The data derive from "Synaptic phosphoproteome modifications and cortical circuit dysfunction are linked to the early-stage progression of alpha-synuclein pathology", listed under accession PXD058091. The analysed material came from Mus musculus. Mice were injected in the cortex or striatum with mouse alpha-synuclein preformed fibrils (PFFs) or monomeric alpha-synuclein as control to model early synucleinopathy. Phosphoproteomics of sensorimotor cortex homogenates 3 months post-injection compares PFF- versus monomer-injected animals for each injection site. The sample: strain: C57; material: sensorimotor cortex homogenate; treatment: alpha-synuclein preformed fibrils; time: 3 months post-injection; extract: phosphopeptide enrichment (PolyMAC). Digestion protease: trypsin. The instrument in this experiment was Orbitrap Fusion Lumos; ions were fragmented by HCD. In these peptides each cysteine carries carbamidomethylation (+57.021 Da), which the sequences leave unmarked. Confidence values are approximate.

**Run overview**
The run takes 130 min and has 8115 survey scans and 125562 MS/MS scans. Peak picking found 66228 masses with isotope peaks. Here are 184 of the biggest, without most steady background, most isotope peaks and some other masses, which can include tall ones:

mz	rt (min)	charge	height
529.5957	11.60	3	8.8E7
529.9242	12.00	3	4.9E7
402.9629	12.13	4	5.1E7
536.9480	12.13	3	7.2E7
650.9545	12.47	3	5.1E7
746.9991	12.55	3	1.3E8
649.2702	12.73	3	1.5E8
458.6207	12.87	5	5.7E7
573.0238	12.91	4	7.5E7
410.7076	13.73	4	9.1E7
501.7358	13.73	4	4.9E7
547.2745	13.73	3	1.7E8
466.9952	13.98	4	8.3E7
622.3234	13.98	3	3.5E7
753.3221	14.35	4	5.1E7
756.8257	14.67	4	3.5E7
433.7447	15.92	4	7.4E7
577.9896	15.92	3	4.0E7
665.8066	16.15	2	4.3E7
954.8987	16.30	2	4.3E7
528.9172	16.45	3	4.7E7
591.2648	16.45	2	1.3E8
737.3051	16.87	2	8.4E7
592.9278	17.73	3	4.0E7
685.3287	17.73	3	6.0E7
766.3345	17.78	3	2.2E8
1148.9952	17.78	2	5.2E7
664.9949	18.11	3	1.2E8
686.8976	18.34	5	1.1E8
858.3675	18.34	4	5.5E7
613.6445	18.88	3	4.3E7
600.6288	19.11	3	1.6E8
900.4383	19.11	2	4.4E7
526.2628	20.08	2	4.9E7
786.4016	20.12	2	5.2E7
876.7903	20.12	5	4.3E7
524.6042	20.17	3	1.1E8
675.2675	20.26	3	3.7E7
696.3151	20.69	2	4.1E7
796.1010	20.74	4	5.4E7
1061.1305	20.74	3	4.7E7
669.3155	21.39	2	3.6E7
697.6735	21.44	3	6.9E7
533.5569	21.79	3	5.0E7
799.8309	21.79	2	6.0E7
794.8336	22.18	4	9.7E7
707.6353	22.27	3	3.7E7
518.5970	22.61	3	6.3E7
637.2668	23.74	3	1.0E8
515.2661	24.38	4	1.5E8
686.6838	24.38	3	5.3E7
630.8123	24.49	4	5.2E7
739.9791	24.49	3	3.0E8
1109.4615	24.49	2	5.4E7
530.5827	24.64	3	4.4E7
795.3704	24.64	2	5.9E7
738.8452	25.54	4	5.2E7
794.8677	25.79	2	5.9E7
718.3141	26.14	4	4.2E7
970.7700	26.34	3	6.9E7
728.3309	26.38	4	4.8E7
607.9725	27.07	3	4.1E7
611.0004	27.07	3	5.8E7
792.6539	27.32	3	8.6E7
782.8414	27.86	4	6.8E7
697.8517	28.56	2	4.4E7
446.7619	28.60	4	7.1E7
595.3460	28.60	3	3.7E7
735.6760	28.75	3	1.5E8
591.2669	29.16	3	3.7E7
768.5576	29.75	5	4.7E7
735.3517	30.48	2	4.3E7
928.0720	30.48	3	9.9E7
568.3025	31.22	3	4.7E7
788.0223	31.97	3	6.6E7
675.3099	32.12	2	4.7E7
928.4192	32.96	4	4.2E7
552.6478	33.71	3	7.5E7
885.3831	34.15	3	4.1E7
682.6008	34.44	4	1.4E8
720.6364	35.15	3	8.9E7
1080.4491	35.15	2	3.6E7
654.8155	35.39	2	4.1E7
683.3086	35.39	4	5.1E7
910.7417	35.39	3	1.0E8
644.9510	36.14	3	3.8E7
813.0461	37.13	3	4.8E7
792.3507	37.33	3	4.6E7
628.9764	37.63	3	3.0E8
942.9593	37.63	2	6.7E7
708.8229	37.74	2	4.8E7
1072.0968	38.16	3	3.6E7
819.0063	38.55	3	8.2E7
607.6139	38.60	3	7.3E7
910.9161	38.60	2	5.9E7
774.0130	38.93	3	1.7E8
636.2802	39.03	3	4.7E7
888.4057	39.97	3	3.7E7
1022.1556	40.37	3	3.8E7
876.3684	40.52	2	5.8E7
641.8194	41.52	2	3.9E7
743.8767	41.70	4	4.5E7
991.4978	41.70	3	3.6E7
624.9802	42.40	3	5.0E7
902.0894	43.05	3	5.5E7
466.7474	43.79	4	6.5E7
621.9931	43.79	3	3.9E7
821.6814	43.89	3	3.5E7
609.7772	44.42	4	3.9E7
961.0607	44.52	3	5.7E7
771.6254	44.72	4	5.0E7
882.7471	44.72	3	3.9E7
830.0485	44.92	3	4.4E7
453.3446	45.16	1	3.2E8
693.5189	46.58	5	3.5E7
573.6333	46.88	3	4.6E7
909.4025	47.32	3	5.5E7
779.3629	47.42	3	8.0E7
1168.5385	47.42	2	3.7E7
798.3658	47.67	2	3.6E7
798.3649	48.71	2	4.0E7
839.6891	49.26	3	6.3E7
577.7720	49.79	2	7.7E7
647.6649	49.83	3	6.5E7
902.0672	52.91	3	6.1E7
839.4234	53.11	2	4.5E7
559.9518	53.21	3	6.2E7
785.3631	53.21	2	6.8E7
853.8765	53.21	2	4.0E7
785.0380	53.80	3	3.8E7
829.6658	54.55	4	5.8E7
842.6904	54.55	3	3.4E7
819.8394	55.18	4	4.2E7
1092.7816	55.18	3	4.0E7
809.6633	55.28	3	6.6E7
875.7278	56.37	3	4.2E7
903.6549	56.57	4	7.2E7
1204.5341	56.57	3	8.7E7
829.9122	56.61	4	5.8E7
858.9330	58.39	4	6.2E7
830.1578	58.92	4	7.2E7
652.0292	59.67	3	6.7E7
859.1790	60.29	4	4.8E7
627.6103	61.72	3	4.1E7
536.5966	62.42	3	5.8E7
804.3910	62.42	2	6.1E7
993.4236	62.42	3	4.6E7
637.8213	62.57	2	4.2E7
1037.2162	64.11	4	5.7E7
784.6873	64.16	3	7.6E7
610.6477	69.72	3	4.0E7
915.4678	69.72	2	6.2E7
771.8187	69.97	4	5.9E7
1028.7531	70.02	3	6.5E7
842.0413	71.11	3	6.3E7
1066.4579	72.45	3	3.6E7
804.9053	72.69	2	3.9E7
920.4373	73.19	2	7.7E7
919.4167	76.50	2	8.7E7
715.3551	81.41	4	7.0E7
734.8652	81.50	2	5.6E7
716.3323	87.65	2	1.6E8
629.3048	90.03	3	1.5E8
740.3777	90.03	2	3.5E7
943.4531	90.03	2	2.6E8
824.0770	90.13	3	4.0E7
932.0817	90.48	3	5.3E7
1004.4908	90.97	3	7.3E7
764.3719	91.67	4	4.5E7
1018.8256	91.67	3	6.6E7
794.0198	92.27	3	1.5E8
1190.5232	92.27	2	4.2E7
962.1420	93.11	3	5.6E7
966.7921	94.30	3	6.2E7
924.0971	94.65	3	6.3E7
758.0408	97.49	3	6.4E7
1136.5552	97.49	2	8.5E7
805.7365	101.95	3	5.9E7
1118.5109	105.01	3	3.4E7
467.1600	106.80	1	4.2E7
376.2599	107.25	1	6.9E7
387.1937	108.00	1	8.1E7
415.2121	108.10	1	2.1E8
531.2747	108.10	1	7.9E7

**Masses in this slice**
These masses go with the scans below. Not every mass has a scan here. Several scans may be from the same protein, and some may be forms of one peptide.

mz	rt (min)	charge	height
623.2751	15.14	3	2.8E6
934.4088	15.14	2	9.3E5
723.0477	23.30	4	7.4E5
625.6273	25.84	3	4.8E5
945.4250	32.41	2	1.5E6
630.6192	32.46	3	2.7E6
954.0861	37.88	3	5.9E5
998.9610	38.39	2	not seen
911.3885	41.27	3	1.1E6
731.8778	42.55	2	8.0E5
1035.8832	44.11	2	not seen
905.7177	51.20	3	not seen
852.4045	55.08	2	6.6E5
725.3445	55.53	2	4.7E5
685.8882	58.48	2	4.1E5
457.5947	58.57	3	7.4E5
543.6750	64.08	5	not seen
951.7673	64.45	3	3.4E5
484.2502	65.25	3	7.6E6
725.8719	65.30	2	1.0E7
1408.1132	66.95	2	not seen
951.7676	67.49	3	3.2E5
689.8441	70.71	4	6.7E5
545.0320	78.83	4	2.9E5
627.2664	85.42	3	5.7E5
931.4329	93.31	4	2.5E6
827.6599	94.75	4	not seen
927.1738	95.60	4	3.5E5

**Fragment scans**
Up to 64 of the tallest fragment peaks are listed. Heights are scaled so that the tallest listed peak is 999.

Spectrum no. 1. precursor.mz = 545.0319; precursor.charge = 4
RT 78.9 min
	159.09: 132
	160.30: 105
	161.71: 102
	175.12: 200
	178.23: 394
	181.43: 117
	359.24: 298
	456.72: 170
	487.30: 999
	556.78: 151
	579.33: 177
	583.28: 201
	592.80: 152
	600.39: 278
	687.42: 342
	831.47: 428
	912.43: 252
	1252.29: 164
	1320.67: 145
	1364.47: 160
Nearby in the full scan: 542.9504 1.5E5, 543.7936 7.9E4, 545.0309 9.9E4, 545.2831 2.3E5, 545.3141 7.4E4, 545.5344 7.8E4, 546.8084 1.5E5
Fragment ions:
- y(1) +R, 175.12
- y(3) +AL, 359.24
- y(4) +Q, 487.30
- y(5) +I, 600.39
- y(6) +S, 687.42
- y(8) +GS, 831.47
- b(5), 579.33
- b(8) +MSD, 912.43
- b(8)++, 456.72
- b(10)++ +LS, 556.78
- b(11)-H2O++, 583.28
Proposed peptide: KHEALMSDLSAYGSSIQALR
Estimated probability: 90%
Runners-up: -

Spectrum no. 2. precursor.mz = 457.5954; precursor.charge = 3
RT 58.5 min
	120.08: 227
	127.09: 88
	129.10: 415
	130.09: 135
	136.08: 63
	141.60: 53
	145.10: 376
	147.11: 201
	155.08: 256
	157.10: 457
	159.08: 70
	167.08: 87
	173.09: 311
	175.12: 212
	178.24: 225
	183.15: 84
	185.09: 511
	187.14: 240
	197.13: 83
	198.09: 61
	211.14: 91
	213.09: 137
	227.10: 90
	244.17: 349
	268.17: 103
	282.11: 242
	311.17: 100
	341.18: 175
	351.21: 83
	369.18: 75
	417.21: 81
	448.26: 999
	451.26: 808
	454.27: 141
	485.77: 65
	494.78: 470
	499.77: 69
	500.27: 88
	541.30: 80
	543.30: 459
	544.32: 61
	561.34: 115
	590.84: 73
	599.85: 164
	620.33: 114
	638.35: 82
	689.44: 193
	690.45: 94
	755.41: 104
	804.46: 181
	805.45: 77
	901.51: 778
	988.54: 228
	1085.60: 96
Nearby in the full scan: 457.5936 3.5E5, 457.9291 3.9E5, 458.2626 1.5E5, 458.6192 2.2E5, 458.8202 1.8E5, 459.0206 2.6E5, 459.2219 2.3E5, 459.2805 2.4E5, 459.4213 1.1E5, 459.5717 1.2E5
Fragment ions:
- y(1) +K, 147.11
- y(3) +GF, 351.21
- y(4) +P, 448.26
- y(5) +L, 561.34
- y(6) +K, 689.44
- y(7) +D, 804.46
- y(8) +P, 901.51
- y(8)++, 451.26
- y(9) +S, 988.54
- y(9)++, 494.78
- y(10) +P, 1085.60
- y(10)++, 543.30
- y(11)++ +L, 599.85
- b(2) +AT, 173.09
- y(1)-H2O, 129.10
- y(1)-NH3, 130.09
- y(9)-H2O++, 485.77
- y(11)-H2O++, 590.84
- b(2)-H2O, 155.08
- b(3)-H2O, 268.17
- a(2), 145.10
- PS-CO internal, 157.10
- PS-H2O internal, 167.08
- LP-CO internal, 183.15
- PS internal, 185.09
- LP internal, 211.14
- PD internal, 213.09
- PDK internal, 341.18
- PDKL internal, 454.27
- PSPDKL internal, 638.35
- immonium F, 120.08
Proposed peptide: ATLPSPDKLPGFK
Estimated probability: 99%
Runners-up: -

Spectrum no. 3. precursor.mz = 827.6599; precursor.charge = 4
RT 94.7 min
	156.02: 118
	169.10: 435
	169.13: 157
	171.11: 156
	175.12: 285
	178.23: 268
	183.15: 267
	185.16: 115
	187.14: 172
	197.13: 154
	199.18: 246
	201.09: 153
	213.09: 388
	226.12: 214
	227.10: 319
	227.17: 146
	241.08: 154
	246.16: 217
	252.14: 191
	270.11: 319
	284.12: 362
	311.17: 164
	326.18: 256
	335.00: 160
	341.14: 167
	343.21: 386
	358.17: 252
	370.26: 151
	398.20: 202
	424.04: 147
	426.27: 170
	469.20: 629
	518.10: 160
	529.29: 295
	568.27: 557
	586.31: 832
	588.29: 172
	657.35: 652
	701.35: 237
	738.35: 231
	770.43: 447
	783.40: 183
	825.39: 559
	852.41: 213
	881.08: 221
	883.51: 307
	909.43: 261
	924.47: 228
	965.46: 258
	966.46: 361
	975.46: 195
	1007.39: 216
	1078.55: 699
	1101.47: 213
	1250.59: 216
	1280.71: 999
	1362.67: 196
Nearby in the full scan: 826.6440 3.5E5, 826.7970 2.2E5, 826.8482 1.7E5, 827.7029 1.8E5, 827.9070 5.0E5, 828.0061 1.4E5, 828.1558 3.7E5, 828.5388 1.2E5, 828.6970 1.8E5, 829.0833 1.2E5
Fragment ions:
- y(1) +R, 175.12
- y(2) +A, 246.16
- y(3) +P, 343.21
- y(4) +W, 529.29
- y(5) +G, 586.31
- y(6) +A, 657.35
- y(7) +L, 770.43
- y(8) +L, 883.51
- y(12), 1280.71
- y(3)-NH3, 326.18
- b(2)-H2O, 197.13
- b(10)-H3PO4, 909.43
- b(11)-H3PO4, 966.46
- b(15)-H3PO4, 1362.67
- a(2), 187.14
- GPD internal, 270.11
- PDA internal, 284.12
- GPDA internal, 341.14
- PATQ internal, 398.20
- QLLA internal, 426.27
- PADGQ internal, 469.20
- PADGQV internal, 568.27
Proposed peptide: TLDGEAGS[Phospho]PVGPDALPADGQVPATQLLAGWPAR
Estimated probability: 55%
Runners-up: T[Phospho]LDGEAGSPVGPDALPADGQVPATQLLAGWPAR, probability 35%
The fragments leave the site open.

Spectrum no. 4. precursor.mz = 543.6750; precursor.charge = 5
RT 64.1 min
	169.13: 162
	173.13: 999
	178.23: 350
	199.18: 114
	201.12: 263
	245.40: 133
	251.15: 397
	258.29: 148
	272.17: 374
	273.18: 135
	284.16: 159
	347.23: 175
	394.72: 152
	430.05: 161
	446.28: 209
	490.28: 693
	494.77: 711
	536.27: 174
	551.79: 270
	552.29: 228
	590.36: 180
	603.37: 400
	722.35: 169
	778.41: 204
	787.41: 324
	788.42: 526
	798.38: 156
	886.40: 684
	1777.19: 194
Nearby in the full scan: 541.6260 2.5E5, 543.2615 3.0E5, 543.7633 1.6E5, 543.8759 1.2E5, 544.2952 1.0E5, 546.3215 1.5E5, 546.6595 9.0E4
Fragment ions:
- y(4), 536.27
- y(9)++, 551.79
- b(2) +HI, 251.15
- b(5) +PAA, 490.28
- b(6) +L, 603.37
- b(16)-NH3++, 798.38
Proposed peptide: HIPAALPVS[Phospho]GTLSSSNPDLLQSHHR
Estimated probability: 15%
Runners-up: HIPAALPVSGTLS[Phospho]SSNPDLLQSHHR, probability 15%; HIPAALPVSGTLSSS[Phospho]NPDLLQSHHR, probability 10%; HIPAALPVSGTLSS[Phospho]SNPDLLQSHHR, probability 10%
The fragments leave the site open.

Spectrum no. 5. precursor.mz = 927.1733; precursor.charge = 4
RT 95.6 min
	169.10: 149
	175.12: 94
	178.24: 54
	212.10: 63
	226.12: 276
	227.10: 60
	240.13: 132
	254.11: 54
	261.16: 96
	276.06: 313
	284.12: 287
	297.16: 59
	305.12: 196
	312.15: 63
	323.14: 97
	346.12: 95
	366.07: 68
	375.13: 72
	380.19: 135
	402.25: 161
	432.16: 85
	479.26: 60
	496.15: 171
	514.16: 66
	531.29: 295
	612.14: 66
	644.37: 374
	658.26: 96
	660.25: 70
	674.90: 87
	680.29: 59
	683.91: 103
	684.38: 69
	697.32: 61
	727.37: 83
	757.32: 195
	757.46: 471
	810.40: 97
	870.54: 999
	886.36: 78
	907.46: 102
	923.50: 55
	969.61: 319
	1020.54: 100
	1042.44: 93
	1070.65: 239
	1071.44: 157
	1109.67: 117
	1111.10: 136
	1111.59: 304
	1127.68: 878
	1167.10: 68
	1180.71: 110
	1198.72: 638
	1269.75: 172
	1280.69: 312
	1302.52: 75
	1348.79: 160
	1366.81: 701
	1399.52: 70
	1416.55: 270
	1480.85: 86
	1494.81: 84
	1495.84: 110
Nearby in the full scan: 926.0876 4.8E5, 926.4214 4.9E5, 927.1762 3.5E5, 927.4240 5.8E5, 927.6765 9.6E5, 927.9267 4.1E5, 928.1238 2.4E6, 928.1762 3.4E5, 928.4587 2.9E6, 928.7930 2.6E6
Fragment ions:
- y(2) +NK, 261.16
- y(5) +YFI, 684.38
- y(10), 1280.69
- y(12) +TI, 1494.81
- y(19)++, 1111.10
- b(3) +[Gln->pyro-Glu]-QS[Phospho]S, 366.07
- b(5) +MD, 612.14
- b(5)-H3PO4, 514.16
- y(19)++ 13C, 1111.59
Proposed peptide: [Gln->pyro-Glu]-QS[Phospho]SMDSEGNFNPQPVDTSNITIPEKLEYFINK
Estimated probability: 35%
Runners-up: [Gln->pyro-Glu]-QSS[Phospho]MDSEGNFNPQPVDTSNITIPEKLEYFINK, probability 25%
The fragments leave the site open.
Probable co-eluting peptide: DCVGPEVENACANPAAGTVILLENLR/3 at m/z 928.12, with y(1) 175.12, b(2) 276.06, b(3) 375.13, y(3) 402.25, b(4) 432.16, y(4) 531.29, y(5) 644.37, b(6) 658.26, b(7) 757.32, y(6) 757.46, y(7) 870.54, b(8) 886.36, y(8) 969.61, y(9) 1070.65, b(10) 1071.44, y(10) 1127.68, y(11) 1198.72, y(12) 1269.75, y(13) 1366.81, b(13) 1416.55, y(14) 1480.85

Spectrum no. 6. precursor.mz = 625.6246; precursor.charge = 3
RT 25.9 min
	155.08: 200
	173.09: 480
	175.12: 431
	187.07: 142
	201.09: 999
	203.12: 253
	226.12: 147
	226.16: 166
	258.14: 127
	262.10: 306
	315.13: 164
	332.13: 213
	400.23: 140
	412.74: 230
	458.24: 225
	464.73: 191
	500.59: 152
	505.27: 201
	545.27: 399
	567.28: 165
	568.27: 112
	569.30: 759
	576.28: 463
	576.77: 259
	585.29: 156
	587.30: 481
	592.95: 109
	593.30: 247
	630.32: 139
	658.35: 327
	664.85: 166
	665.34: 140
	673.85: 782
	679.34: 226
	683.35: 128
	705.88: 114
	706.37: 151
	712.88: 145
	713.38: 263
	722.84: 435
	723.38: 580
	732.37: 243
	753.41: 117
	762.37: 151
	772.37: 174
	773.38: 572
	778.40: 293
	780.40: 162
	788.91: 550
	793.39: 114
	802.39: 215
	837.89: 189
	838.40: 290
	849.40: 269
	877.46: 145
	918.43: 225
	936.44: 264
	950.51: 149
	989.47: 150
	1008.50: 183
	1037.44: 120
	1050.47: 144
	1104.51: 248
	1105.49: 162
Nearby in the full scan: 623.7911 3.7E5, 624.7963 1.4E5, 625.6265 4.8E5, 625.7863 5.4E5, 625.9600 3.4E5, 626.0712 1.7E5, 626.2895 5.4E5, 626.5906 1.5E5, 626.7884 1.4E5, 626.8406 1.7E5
Fragment ions:
- y(1) +R, 175.12
- y(5), 569.30
- y(12)++, 722.84
- y(13)++ +V, 772.37
- y(14)++ +M, 837.89
- b(2) +AE, 201.09
- b(3) +M, 332.13
- y(12)-H3PO4++, 673.85
- y(13)-H3PO4++, 723.38
- y(14)-H3PO4++, 788.91
- a(2), 173.09
- y(14)++ 13C, 838.40
Proposed peptide: AEMVST[Phospho]NIRHSPPAER
Estimated probability: 40%
Runners-up: AEMVSTNIRHS[Phospho]PPAER, probability 40%; AEMVS[Phospho]TNIRHSPPAER, probability 5%
The fragments leave the site open.

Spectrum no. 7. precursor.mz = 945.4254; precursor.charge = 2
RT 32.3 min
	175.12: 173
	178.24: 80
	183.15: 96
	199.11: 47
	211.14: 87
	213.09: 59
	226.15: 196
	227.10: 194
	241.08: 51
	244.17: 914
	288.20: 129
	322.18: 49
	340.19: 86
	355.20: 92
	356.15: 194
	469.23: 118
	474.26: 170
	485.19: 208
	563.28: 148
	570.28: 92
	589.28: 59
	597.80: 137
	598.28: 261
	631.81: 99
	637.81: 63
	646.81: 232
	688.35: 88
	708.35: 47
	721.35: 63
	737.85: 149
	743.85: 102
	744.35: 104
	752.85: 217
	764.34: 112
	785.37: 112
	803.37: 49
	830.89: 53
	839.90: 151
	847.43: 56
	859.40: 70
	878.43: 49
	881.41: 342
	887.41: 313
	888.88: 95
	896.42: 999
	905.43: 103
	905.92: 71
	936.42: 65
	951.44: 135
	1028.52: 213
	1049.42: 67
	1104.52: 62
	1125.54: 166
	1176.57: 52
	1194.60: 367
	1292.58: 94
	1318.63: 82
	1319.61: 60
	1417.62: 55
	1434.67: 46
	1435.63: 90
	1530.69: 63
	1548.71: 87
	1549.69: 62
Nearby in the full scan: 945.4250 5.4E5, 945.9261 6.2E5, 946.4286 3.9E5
Fragment ions:
- y(2) +PK, 244.17
- y(4) +TE, 474.26
- y(5) +D, 589.28
- y(6) +V, 688.35
- y(7) +D, 803.37
- y(9) +PK, 1028.52
- y(11) +PS[Phospho], 1292.58
- y(15)++, 888.88
- b(2) +LP, 211.14
- b(3) +E, 340.19
- b(4) +E, 469.23
- b(5) +E, 598.28
- y(2)-H2O, 226.15
- y(3)-H2O, 355.20
- y(7)-H2O, 785.37
- y(11)-H3PO4, 1194.60
- y(11)-H3PO4++, 597.80
- y(15)-H3PO4++, 839.90
- b(3)-H2O, 322.18
- b(7)-H3PO4, 764.34
- b(10)-H3PO4, 1104.52
- b(12)-H3PO4, 1318.63
- b(14)-H3PO4, 1548.71
- a(2), 183.15
- a(5), 570.28
- precursor-H3PO4++, 896.42
- precursor-H2O++, 936.42
- PE-CO internal, 199.11
- PE internal, 227.10
- PEE internal, 356.15
- PEEE internal, 485.19
Proposed peptide: LPEEEPS[Phospho]PKDVDTEPK
Estimated probability: 99%
Runners-up: -

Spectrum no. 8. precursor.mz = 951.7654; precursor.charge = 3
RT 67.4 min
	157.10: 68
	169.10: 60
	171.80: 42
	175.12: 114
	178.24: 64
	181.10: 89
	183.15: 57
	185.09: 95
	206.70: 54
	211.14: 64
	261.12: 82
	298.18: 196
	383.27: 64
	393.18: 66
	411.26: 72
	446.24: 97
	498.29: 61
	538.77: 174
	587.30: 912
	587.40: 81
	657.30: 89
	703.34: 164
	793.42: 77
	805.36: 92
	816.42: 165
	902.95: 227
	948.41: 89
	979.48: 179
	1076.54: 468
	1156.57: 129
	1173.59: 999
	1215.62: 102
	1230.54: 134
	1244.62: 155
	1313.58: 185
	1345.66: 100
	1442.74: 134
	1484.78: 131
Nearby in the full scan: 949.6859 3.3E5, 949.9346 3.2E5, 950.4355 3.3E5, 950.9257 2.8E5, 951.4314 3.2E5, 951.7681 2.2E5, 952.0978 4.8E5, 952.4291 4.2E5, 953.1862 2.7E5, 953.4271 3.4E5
Fragment ions:
- y(1) +R, 175.12
- y(4) +SSP, 446.24
- y(6) +QE, 703.34
- y(7) +L, 816.42
- y(8) +Y, 979.48
- y(9) +P, 1076.54
- y(9)++, 538.77
- y(10) +P, 1173.59
- y(10)++, 587.30
- y(11) +A, 1244.62
- y(12) +T, 1345.66
- y(13) +P, 1442.74
- b(2) +SP, 185.09
- b(3) +L, 298.18
- b(4) +L, 411.26
- b(5) +S, 498.29
- b(8) +ASH, 793.42
- b(12), 1230.54
- y(10)-NH3, 1156.57
- b(13)-H3PO4, 1313.58
- b(13)-H3PO4++, 657.30
- a(2), 157.10
- a(4), 383.27
- AP internal, 169.10
- PL-CO internal, 183.15
- PL internal, 211.14
- PY internal, 261.12
Proposed peptide: SPLLSASHS[Phospho]GNVT[Phospho]PTAPPYLQESSPR
Estimated probability: 75%
Runners-up: SPLLSAS[Phospho]HSGNVT[Phospho]PTAPPYLQESSPR, probability 15%
The fragments leave the site open.

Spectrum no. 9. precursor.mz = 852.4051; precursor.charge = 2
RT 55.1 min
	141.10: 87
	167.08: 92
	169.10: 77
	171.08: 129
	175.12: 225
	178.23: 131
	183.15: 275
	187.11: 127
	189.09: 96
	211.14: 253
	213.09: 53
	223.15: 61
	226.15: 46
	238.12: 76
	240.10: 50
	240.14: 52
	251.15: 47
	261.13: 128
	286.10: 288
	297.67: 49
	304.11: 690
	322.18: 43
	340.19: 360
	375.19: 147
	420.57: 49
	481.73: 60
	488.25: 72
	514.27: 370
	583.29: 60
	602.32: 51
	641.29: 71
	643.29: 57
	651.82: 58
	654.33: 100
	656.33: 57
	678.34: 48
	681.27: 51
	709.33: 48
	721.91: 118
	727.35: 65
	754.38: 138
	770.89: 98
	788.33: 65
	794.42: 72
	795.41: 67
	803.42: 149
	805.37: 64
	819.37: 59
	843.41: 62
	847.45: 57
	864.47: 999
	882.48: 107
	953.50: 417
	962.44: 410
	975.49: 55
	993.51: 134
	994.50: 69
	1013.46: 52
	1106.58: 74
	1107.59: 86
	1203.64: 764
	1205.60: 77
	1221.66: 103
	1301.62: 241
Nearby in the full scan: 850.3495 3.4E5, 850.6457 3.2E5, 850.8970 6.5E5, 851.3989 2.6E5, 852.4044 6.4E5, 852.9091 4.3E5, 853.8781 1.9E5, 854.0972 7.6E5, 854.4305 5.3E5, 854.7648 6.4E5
Fragment ions:
- y(1) +R, 175.12
- y(4) +PNQ, 514.27
- y(5) +S[Phospho], 681.27
- y(8) +PLA, 962.44
- y(8)++, 481.73
- y(11) +PLE, 1301.62
- b(2) +TS, 189.09
- b(3) +D, 304.11
- y(5)-H3PO4, 583.29
- y(6)-H3PO4, 654.33
- y(8)-H3PO4, 864.47
- y(9)-H3PO4, 993.51
- y(11)-H3PO4, 1203.64
- y(11)-H3PO4++, 602.32
- b(2)-H2O, 171.08
- b(3)-H2O, 286.10
- precursor-H3PO4++, 803.42
- PL-CO internal, 183.15
- PL internal, 211.14
- PLE internal, 340.19
Proposed peptide: TSDVPLEPLAS[Phospho]PNQR
Estimated probability: 99%
Runners-up: -

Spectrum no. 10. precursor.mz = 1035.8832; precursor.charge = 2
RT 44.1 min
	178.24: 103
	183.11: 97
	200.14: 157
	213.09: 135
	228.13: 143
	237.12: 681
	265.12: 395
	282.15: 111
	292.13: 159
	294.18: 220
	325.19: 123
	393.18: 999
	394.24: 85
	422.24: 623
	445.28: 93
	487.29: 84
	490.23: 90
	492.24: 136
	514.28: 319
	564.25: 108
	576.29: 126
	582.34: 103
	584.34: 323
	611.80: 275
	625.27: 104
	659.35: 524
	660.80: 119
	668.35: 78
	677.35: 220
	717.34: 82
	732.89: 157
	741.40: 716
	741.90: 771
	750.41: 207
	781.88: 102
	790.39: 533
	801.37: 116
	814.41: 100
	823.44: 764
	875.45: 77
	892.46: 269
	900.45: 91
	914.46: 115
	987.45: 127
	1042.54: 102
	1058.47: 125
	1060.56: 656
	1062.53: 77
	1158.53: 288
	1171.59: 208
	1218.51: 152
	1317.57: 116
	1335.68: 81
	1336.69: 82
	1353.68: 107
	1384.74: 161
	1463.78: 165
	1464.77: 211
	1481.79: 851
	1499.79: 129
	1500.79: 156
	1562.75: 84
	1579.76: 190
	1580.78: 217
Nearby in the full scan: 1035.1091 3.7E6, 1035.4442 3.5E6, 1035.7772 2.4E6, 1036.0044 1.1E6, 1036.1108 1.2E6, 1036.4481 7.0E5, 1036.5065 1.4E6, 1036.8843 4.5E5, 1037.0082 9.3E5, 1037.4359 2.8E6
Fragment ions:
- y(5), 514.28
- y(8)-H3PO4, 801.37
- y(11)-H3PO4, 1058.47
- y(12)-H3PO4, 1218.51
- y(13)-H3PO4, 1317.57
Proposed peptide: SNCYMVCAGESMS[Phospho]PGQGR
Estimated probability: 65%
Runners-up: SNCYMVCAGES[Phospho]MSPGQGR, probability 25%
The fragments leave the site open.

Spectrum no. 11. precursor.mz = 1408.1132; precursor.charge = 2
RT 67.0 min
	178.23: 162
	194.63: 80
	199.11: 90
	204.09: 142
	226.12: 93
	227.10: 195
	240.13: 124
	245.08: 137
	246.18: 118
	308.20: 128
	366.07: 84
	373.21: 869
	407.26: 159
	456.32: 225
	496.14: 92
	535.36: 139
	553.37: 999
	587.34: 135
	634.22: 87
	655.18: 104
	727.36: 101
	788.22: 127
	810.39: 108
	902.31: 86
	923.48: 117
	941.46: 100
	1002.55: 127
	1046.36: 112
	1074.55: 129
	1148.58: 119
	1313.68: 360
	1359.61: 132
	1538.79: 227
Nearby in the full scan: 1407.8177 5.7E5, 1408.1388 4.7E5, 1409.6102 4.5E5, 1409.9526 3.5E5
Fragment ions:
- y(3) +PEK, 373.21
- y(5) +TI, 587.34
- y(9), 1002.55
- y(12) +PVD, 1313.68
- y(14) +PQ, 1538.79
- b(3)-NH3, 366.07
Proposed peptide: QSS[Phospho]MDSEGNFNPQPVDTSNITIPEK
Estimated probability: 25%
Runners-up: QS[Phospho]SMDSEGNFNPQPVDTSNITIPEK, probability 25%; QSSMDS[Phospho]EGNFNPQPVDTSNITIPEK, probability 10%
The fragments leave the site open.

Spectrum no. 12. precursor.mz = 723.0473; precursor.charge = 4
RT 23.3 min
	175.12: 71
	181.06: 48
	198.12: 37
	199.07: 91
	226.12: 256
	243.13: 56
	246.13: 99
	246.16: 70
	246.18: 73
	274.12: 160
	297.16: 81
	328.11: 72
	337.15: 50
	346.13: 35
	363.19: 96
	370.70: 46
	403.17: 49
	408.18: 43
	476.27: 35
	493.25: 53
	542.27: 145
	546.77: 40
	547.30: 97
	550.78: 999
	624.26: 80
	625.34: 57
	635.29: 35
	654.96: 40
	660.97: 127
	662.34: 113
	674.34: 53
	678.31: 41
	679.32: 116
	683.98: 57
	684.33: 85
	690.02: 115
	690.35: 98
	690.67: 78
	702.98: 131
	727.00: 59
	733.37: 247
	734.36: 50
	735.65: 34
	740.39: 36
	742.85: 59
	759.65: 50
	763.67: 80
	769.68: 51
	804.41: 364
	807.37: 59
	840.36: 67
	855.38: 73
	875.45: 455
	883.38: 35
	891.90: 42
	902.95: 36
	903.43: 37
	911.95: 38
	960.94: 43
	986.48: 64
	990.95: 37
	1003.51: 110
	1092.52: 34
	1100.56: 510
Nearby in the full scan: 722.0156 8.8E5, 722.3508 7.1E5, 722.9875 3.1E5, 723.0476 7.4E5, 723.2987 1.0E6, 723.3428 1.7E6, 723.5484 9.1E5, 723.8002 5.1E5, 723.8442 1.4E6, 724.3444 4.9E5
Fragment ions:
- y(1) +R, 175.12
- y(6)++, 363.19
- y(13)++, 742.85
- b(2) +IC, 274.12
- y(17)-H3PO4++, 891.90
- y(19)-H3PO4++, 990.95
- a(2), 246.13
Proposed peptide: ICLEAGS[Phospho]PTGS[Phospho]GDQSSRGEDAEGHRR
Estimated probability: 75%
Runners-up: -
Probable co-eluting peptide: ESEPQAAADATEVK/2 at m/z 723.34, with y(2) 246.18, b(3) 346.13, y(4) 476.27, y(5) 547.30, y(6) 662.34, y(7) 733.37, y(8) 804.41, y(9) 875.45, y(10) 1003.51, y(11) 1100.56

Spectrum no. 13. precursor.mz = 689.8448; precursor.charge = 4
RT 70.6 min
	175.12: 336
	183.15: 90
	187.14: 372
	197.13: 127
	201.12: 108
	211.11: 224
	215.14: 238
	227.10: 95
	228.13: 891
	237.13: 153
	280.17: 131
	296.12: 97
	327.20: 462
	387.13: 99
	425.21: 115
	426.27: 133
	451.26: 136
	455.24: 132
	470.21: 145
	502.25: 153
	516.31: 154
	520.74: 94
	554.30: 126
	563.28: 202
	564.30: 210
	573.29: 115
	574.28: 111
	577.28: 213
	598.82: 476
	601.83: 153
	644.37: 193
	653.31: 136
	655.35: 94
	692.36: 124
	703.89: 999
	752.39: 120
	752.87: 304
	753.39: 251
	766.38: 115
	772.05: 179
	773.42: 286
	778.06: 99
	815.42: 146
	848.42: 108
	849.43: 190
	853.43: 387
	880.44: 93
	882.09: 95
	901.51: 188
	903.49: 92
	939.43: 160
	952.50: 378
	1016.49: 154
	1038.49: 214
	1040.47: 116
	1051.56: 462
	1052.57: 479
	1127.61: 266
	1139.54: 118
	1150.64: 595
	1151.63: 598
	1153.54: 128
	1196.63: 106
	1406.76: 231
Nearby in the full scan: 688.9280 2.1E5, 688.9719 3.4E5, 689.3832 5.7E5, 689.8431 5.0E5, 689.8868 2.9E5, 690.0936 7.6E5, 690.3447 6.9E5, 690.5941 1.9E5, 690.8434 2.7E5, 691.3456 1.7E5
Fragment ions:
- y(1) +R, 175.12
- y(4) +LLD, 516.31
- y(5) +Q, 644.37
- y(6) +E, 773.42
- y(7) +K, 901.51
- y(7)++, 451.26
- y(9) +PE, 1127.61
- y(9)++, 564.30
- y(12)++ +PLS[Phospho], 752.87
- y(12)+++, 502.25
- b(2) +LT, 215.14
- b(7), 853.43
- b(8) +Y, 1016.49
- b(9) +H, 1153.54
- b(9)++, 577.28
- y(10)-H3PO4, 1196.63
- y(10)-H3PO4++, 598.82
- y(11)-H3PO4++, 655.35
- y(12)-H3PO4, 1406.76
- y(12)-H3PO4++, 703.89
- y(15)-H3PO4++, 903.49
- b(2)-H2O, 197.13
- b(13)-H3PO4++, 766.38
- a(2), 187.14
- PE internal, 227.10
- HV internal, 237.13
Proposed peptide: LTIQEHMYHVPLS[Phospho]PEKEQLLDR
Estimated probability: 99%
Runners-up: -
Probable co-eluting peptide: VQVVVTVLDYDK/2 at m/z 689.38, with b(2) 228.13, b(3) 327.20, y(3) 425.21, b(4) 426.27, y(5) 653.31, y(6) 752.39, y(8) 952.50, y(9) 1051.56, y(10) 1150.64

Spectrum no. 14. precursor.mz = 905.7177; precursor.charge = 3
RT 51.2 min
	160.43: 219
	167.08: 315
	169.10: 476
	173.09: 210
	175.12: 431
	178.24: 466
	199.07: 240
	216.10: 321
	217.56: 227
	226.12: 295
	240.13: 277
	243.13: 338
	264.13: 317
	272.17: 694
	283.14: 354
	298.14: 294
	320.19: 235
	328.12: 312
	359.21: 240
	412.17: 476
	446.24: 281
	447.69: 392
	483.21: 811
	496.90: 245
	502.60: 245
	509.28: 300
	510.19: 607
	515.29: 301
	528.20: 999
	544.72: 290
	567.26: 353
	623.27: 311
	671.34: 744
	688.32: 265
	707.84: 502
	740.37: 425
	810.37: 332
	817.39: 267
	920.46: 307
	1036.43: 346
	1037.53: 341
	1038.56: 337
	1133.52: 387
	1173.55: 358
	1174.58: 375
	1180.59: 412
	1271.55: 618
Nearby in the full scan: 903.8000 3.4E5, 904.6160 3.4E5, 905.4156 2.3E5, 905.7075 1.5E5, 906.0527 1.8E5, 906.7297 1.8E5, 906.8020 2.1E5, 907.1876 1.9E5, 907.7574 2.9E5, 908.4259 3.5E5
Fragment ions:
- y(1) +R, 175.12
- y(2) +P, 272.17
- y(3) +S, 359.21
- y(4) +S, 446.24
- y(6) +PQ, 671.34
- y(9) +PTS[Phospho], 1036.43
- y(10) +P, 1133.52
- y(10)++, 567.26
- b(5), 528.20
- y(7)-H3PO4, 740.37
- b(5)-H2O, 510.19
- b(6)-H2O, 623.27
Proposed peptide: [Gln->pyro-Glu]-QAEDTISNASSQLSS[Phospho]PPTS[Phospho]PQSSPR
Estimated probability: 50%
Runners-up: [Gln->pyro-Glu]-QAEDTISNASSQLS[Phospho]SPPTS[Phospho]PQSSPR, probability 20%; [Gln->pyro-Glu]-QAEDTISNAS[Phospho]SQLSSPPTS[Phospho]PQSSPR, probability 5%; [Gln->pyro-Glu]-QAEDTISNASS[Phospho]QLSSPPTS[Phospho]PQSSPR, probability 5%
The fragments leave the site open.

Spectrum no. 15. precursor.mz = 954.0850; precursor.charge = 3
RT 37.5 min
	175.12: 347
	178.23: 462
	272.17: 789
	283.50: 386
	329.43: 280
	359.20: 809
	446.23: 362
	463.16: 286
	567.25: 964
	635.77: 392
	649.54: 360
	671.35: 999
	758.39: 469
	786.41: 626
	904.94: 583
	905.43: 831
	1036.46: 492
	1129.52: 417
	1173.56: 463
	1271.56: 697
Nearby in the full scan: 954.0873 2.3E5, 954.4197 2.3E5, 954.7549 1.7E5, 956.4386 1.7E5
Fragment ions:
- y(1) +R, 175.12
- y(2) +P, 272.17
- y(3) +S, 359.20
- y(4) +S, 446.23
- y(6) +PQ, 671.35
- y(7) +S, 758.39
- b(7), 786.41
- S[Phospho]PPT internal, 463.16
Proposed peptide: KQAEDTISNASSQLS[Phospho]S[Phospho]PPTSPQSSPR
Estimated probability: 20%
Runners-up: KQAEDTISNASSQLS[Phospho]SPPTS[Phospho]PQSSPR, probability 15%; KQAEDTISNASSQLSS[Phospho]PPTS[Phospho]PQSSPR, probability 15%
The fragments leave the site open.

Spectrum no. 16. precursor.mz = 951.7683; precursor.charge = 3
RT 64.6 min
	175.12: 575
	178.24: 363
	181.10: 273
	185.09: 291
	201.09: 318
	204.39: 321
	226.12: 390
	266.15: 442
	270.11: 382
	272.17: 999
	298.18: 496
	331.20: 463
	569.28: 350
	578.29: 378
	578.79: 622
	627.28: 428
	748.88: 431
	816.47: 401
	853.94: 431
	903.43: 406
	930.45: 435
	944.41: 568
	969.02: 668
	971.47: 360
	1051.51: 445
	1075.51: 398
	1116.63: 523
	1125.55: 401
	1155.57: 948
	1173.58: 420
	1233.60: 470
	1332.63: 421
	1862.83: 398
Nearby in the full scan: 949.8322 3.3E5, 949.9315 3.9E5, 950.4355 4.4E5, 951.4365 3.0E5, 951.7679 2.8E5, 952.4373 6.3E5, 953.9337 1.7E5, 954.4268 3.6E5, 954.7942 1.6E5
Fragment ions:
- y(1) +R, 175.12
- y(2) +P, 272.17
- y(10)++, 627.28
- b(2) +SP, 185.09
- b(3) +L, 298.18
- b(11), 1051.51
- y(10)-H3PO4, 1155.57
- y(10)-H3PO4++, 578.29
- b(13)-H3PO4, 1233.60
- APP internal, 266.15
Proposed peptide: SPLLSASHSGNVT[Phospho]PTAPPYLQESS[Phospho]PR
Estimated probability: 60%
Runners-up: SPLLSASHSGNVT[Phospho]PTAPPYLQES[Phospho]SPR, probability 20%
The fragments leave the site open.

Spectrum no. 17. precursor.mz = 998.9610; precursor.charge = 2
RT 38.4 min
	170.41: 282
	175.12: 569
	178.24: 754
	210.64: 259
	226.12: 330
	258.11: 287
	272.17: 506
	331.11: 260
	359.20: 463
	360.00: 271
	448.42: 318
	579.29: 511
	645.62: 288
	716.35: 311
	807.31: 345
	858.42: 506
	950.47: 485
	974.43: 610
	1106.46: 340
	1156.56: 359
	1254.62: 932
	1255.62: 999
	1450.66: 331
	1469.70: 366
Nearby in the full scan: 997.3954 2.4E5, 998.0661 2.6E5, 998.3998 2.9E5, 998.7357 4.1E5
Fragment ions:
- y(1) +R, 175.12
- y(2) +P, 272.17
- y(3) +S, 359.20
- y(5) +GY, 579.29
- y(6) +H, 716.35
- y(8) +AA, 858.42
- y(12)-H3PO4, 1254.62
- y(14)-H3PO4, 1469.70
- y(12)-H3PO4 13C, 1255.62
Proposed peptide: ISQTSQVS[Phospho]IDAAHGYSPR
Estimated probability: 90%
Runners-up: -

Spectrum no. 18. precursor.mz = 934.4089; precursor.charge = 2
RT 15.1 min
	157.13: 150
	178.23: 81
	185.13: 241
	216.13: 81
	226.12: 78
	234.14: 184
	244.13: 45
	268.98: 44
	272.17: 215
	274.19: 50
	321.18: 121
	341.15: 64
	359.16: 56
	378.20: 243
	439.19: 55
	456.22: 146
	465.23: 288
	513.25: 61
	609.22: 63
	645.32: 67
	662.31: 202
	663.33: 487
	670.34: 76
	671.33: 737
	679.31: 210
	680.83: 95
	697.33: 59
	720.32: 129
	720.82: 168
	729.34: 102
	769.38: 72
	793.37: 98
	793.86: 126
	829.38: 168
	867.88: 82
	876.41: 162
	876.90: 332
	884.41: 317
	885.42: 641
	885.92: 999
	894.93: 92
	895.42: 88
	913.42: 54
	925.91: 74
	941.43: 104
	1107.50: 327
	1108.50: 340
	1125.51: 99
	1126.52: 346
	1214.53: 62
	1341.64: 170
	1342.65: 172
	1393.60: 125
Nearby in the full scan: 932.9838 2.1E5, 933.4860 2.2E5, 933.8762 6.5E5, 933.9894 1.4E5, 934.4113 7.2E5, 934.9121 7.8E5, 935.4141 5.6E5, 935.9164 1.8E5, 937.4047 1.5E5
Fragment ions:
- y(2) +SK, 234.14
- y(3) +S, 321.18
- y(4) +G, 378.20
- y(5) +S, 465.23
- y(7) +PT, 663.33
- y(14)++, 720.32
- b(2) +IA, 185.13
- b(7), 769.38
- b(8) +D, 884.41
- b(9) +G, 941.43
- y(2)-H2O, 216.13
- y(7)-H2O, 645.32
- y(14)-H3PO4, 1341.64
- y(14)-H3PO4++, 671.33
- y(16)-H3PO4++, 793.37
- b(11)-H3PO4, 1107.50
- a(2), 157.13
- precursor-H3PO4++, 885.42
- DPSR internal, 456.22
- y(14)++ 13C, 720.82
- precursor-H3PO4++ 13C, 885.92
- b(11)-H3PO4 13C, 1108.50
- y(14)-H3PO4 13C, 1342.65
Proposed peptide: IAEDPSRDGPS[Phospho]PTSGSSK
Estimated probability: 95%
Runners-up: -

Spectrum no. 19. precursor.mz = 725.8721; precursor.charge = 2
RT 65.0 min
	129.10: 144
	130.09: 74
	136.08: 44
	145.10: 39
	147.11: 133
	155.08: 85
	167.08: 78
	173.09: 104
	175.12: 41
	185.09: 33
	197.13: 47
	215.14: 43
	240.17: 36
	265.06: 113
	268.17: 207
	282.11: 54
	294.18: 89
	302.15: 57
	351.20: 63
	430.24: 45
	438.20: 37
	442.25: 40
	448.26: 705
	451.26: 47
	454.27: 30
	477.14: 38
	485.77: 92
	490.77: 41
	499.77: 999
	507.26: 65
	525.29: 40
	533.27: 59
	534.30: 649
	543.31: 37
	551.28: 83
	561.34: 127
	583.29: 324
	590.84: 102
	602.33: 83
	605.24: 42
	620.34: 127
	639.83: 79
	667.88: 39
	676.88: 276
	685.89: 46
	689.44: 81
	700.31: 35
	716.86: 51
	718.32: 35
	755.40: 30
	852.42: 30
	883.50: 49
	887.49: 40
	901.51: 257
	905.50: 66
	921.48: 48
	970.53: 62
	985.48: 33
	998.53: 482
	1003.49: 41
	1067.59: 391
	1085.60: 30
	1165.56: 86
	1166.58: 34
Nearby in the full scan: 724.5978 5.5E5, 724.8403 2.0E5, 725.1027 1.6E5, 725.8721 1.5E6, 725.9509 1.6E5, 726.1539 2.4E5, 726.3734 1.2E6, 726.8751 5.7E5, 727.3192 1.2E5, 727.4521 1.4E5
Compared with scan 2, the neutral mass is about 79.97 Da heavier. The peaks in common include scan 2's b(2), y(1), y(3), y(4), y(5), y(6), y(8) and y(8)++. Moved by the same mass, divided by the ion's charge: that scan's y(10) to 1165.56, y(10)++ to 583.29, y(11)++ to 639.83.
Fragment ions:
- y(1) +K, 147.11
- y(2) +F, 294.18
- y(3) +G, 351.20
- y(4) +P, 448.26
- y(5) +L, 561.34
- y(6) +K, 689.44
- y(8) +PD, 901.51
- y(8)++, 451.26
- y(10) +PS[Phospho], 1165.56
- y(10)++, 583.29
- y(11)++ +L, 639.83
- b(2) +AT, 173.09
- b(9), 1003.49
- y(1)-H2O, 129.10
- y(1)-NH3, 130.09
- y(4)-H2O, 430.24
- y(8)-H2O, 883.50
- y(8)-H2O++, 442.25
- y(9)-H3PO4, 970.53
- y(9)-H3PO4++, 485.77
- y(10)-H3PO4, 1067.59
- y(10)-H3PO4++, 534.30
- y(11)-H3PO4++, 590.84
- b(2)-H2O, 155.08
- b(3)-H2O, 268.17
- b(9)-H3PO4, 905.50
- b(9)-H2O, 985.48
- a(2), 145.10
- precursor-H3PO4++, 676.88
- precursor-H2O++, 716.86
- TL-H2O internal, 197.13
- TL internal, 215.14
- PS[Phospho] internal, 265.06
- PGF internal, 302.15
- PDKL internal, 454.27
- PS[Phospho]PD internal, 477.14
- PS[Phospho]PDK internal, 605.24
Proposed peptide: ATLPS[Phospho]PDKLPGFK
Estimated probability: 99%
Runners-up: -

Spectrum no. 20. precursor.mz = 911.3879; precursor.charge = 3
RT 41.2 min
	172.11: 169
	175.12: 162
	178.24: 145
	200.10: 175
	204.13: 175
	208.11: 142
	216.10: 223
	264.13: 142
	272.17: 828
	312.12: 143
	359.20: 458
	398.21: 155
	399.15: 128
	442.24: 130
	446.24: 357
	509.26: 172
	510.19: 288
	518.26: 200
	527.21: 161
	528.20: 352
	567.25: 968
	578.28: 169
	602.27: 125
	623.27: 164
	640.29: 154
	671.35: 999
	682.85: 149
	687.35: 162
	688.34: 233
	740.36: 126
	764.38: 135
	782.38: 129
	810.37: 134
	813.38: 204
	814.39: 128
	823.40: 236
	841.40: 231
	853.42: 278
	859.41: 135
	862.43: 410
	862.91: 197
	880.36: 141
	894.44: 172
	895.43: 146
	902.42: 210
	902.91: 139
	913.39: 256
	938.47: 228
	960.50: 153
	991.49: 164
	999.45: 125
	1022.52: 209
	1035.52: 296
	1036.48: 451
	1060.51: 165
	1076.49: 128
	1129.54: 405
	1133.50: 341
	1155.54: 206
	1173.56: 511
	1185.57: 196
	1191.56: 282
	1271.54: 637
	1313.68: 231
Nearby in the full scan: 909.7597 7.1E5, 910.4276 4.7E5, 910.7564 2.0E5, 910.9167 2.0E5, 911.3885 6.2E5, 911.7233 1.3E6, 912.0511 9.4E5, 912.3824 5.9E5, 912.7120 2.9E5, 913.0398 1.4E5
Fragment ions:
- y(1) +R, 175.12
- y(2) +P, 272.17
- y(3) +S, 359.20
- y(4) +S, 446.24
- y(6) +PQ, 671.35
- y(10), 1133.50
- y(10)++, 567.25
- b(2) +QA, 200.10
- y(7)-H3PO4, 740.36
- y(9)-H3PO4, 938.47
- y(10)-H3PO4, 1035.52
- y(10)-H3PO4++, 518.26
- b(3)-NH3, 312.12
- b(5)-H2O, 527.21
- b(5)-NH3, 528.20
- b(6)-H2O, 640.29
- b(9)-NH3, 913.39
- a(2), 172.11
- SQ internal, 216.10
Proposed peptide: QAEDTISNASSQLSS[Phospho]PPTS[Phospho]PQSSPR
Estimated probability: 45%
Runners-up: QAEDTISNASSQLS[Phospho]SPPTS[Phospho]PQSSPR, probability 30%; QAEDTISNAS[Phospho]SQLSSPPTS[Phospho]PQSSPR, probability 5%
The fragments leave the site open.

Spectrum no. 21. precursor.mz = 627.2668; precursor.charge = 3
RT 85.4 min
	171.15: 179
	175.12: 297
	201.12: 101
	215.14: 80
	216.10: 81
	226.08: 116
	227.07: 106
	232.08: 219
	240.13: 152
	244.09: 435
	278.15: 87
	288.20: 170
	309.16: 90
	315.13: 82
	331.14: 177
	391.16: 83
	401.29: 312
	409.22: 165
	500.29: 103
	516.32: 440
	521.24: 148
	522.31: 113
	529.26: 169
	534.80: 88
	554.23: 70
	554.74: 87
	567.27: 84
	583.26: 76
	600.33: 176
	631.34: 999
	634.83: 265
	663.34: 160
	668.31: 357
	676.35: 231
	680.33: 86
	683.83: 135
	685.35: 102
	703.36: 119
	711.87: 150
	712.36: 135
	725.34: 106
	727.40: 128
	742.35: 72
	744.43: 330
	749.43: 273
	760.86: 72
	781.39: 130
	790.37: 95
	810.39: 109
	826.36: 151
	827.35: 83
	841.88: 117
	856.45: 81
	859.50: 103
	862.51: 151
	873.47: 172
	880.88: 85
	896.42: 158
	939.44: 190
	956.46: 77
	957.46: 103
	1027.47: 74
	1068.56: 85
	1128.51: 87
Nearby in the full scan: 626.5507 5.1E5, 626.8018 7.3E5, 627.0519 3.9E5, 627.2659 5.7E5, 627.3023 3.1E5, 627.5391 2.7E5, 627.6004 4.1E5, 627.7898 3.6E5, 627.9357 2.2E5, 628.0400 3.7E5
Fragment ions:
- y(1) +R, 175.12
- y(3) +FS, 409.22
- y(4) +L, 522.31
- y(6) +NL, 749.43
- y(7) +I, 862.51
- y(8)++ +H, 500.29
- b(2) +DQ, 244.09
- b(3) +A, 315.13
- y(9)-H3PO4++, 534.80
- y(10)-H3PO4++, 600.33
- y(11)-H3PO4++, 683.83
- b(2)-H2O, 226.08
- b(2)-NH3, 227.07
- a(2), 216.10
Proposed peptide: DQATS[Phospho]MS[Phospho]HINLLFSR
Estimated probability: 90%
Runners-up: DQAT[Phospho]SMS[Phospho]HINLLFSR, probability 5%
The fragments leave the site open.

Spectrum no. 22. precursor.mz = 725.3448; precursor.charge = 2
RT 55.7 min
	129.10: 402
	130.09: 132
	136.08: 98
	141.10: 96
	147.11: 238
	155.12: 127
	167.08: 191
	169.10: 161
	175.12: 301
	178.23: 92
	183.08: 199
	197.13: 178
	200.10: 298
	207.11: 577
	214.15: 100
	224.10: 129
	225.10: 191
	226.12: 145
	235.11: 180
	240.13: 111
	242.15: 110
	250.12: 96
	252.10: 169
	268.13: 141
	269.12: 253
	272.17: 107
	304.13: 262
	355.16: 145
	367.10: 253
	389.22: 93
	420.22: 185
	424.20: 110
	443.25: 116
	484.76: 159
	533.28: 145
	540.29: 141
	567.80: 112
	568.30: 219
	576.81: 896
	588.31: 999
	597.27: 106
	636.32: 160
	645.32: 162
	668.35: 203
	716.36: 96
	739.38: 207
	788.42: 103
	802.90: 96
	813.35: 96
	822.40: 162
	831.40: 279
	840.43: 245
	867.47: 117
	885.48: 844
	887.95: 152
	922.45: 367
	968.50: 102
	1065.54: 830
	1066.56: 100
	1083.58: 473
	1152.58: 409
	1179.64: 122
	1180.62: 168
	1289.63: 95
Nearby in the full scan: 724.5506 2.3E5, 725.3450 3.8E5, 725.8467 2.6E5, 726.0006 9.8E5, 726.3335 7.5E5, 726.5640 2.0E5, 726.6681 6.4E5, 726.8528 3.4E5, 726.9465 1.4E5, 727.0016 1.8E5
Fragment ions:
- y(1) +K, 147.11
- y(3) +SW, 420.22
- y(5) +PA, 588.31
- y(7) +SL, 788.42
- y(8) +P, 885.48
- y(8)++, 443.25
- y(10) +PT, 1083.58
- b(2) +AQ, 200.10
- b(3) +S[Phospho], 367.10
- y(1)-H2O, 129.10
- y(1)-NH3, 130.09
- y(8)-H2O, 867.47
- y(9)-H2O++, 484.76
- y(10)-NH3, 1066.56
- y(11)-H3PO4++, 576.81
- b(2)-NH3, 183.08
- b(3)-H3PO4, 269.12
- PA-CO internal, 141.10
- PA internal, 169.10
Proposed peptide: AQS[Phospho]PTPSLPASWK
Estimated probability: 99%
Runners-up: -

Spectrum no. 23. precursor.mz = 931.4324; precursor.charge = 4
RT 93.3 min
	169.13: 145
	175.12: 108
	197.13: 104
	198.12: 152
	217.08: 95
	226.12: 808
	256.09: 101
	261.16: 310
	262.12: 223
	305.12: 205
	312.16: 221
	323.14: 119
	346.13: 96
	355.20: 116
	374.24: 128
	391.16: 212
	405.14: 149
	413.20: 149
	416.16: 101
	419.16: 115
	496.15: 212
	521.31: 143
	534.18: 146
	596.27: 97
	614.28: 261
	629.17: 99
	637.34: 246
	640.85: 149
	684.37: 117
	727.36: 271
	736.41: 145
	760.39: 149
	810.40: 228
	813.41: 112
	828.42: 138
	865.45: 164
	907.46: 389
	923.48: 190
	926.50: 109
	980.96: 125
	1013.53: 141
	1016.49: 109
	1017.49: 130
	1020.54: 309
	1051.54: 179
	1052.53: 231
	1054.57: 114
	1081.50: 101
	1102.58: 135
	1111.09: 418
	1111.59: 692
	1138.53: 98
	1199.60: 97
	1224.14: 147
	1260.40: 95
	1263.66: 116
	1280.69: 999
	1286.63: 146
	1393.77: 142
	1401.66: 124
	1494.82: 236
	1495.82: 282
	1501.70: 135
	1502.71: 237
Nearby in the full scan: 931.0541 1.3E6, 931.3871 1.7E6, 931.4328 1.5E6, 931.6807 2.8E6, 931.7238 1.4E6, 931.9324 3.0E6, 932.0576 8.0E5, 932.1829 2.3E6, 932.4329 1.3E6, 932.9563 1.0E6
Fragment ions:
- y(2) +NK, 261.16
- y(3) +I, 374.24
- y(4) +F, 521.31
- y(5) +Y, 684.37
- y(6) +E, 813.41
- y(7) +L, 926.50
- y(10) +PEK, 1280.69
- y(10)++, 640.85
- y(11) +I, 1393.77
- y(12) +T, 1494.82
- y(16)+++, 637.34
- y(19)++ +PVD, 1111.09
- b(5), 629.17
- y(10)-NH3, 1263.66
- y(19)-NH3++, 1102.58
- b(4)-H3PO4, 416.16
- b(11)-NH3, 1260.40
- PVD internal, 312.16
- PEK internal, 355.20
- PVDT internal, 413.20
- PVDTSN internal, 614.28
- PEKLEY internal, 760.39
- y(19)++ 13C, 1111.59
- y(12) 13C, 1495.82
Proposed peptide: QS[Phospho]SMDSEGNFNPQPVDTSNITIPEKLEYFINK
Estimated probability: 50%
Runners-up: QSS[Phospho]MDSEGNFNPQPVDTSNITIPEKLEYFINK, probability 30%; QSSMDS[Phospho]EGNFNPQPVDTSNITIPEKLEYFINK, probability 5%
The fragments leave the site open.

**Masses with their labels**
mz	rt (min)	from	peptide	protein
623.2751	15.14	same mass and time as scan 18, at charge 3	IAEDPSRDGPS[Phospho]PTSGSSK	Ryr2
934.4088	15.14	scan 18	IAEDPSRDGPS[Phospho]PTSGSSK	Ryr2
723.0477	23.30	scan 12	ICLEAGS[Phospho]PTGS[Phospho]GDQSSRGEDAEGHRR (uncertain)	Amer2, if the peptide is right
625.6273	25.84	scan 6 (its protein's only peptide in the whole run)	AEMVST[Phospho]NIRHSPPAER (site uncertain)	Camta1 (rests on one peptide)
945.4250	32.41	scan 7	LPEEEPS[Phospho]PKDVDTEPK	Fmn2
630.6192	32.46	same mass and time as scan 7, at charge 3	LPEEEPS[Phospho]PKDVDTEPK	Fmn2
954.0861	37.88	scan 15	KQAEDTISNASSQLS[Phospho]S[Phospho]PPTSPQSSPR (only a guess)	Rapgef2, if the peptide is right
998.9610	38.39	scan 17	ISQTSQVS[Phospho]IDAAHGYSPR	Ryr2
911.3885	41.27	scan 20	QAEDTISNASSQLSS[Phospho]PPTS[Phospho]PQSSPR (only a guess)	Rapgef2, if the peptide is right
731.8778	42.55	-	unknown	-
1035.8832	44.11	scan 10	SNCYMVCAGESMS[Phospho]PGQGR (site uncertain)	Ryr2
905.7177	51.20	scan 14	[Gln->pyro-Glu]-QAEDTISNASSQLSS[Phospho]PPTS[Phospho]PQSSPR (site uncertain)	Rapgef2
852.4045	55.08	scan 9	TSDVPLEPLAS[Phospho]PNQR	Fam171a1
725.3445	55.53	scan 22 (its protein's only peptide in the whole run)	AQS[Phospho]PTPSLPASWK	Synpo2 (rests on one peptide)
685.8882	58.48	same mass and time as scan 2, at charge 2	ATLPSPDKLPGFK	Uba1
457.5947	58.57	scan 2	ATLPSPDKLPGFK	Uba1
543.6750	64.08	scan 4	HIPAALPVS[Phospho]GTLSSSNPDLLQSHHR (only a guess)	Rapgef2, if the peptide is right
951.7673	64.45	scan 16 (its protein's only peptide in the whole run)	SPLLSASHSGNVT[Phospho]PTAPPYLQESS[Phospho]PR (uncertain)	Pip4p2, if the peptide is right (rests on one peptide)
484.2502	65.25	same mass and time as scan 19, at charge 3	ATLPS[Phospho]PDKLPGFK	Uba1
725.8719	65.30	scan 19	ATLPS[Phospho]PDKLPGFK	Uba1
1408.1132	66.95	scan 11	QSS[Phospho]MDSEGNFNPQPVDTSNITIPEK (only a guess)	Ryr2, if the peptide is right
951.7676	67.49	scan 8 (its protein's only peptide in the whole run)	SPLLSASHS[Phospho]GNVT[Phospho]PTAPPYLQESSPR (site uncertain)	Pip4p2 (rests on one peptide)
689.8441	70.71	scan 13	LTIQEHMYHVPLS[Phospho]PEKEQLLDR	Fam171a1
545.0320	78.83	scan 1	KHEALMSDLSAYGSSIQALR	Sptan1
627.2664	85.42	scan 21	DQATS[Phospho]MS[Phospho]HINLLFSR (site uncertain)	Fam171a1
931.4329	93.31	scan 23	QS[Phospho]SMDSEGNFNPQPVDTSNITIPEKLEYFINK (site uncertain)	Ryr2
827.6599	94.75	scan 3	TLDGEAGS[Phospho]PVGPDALPADGQVPATQLLAGWPAR (site uncertain)	Dab2ip
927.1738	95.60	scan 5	[Gln->pyro-Glu]-QS[Phospho]SMDSEGNFNPQPVDTSNITIPEKLEYFINK (only a guess)	Ryr2, if the peptide is right

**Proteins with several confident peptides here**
- Scans 9, 13 and 21: 3 peptides of Family with sequence similarity 171, member A1 (Fam171a1, A2ATK9). These scans cover residues 354-368, 513-534 and 839-853 of its 892 residues.
- Scans 10, 17, 18 and 23: 4 peptides of Ryanodine receptor 2 (Ryr2, E9Q401). These scans cover residues 1483-1500, 2352-2369, 2691-2722 and 2806-2823 of its 4966 residues. Scans 5 and 11 may belong here too.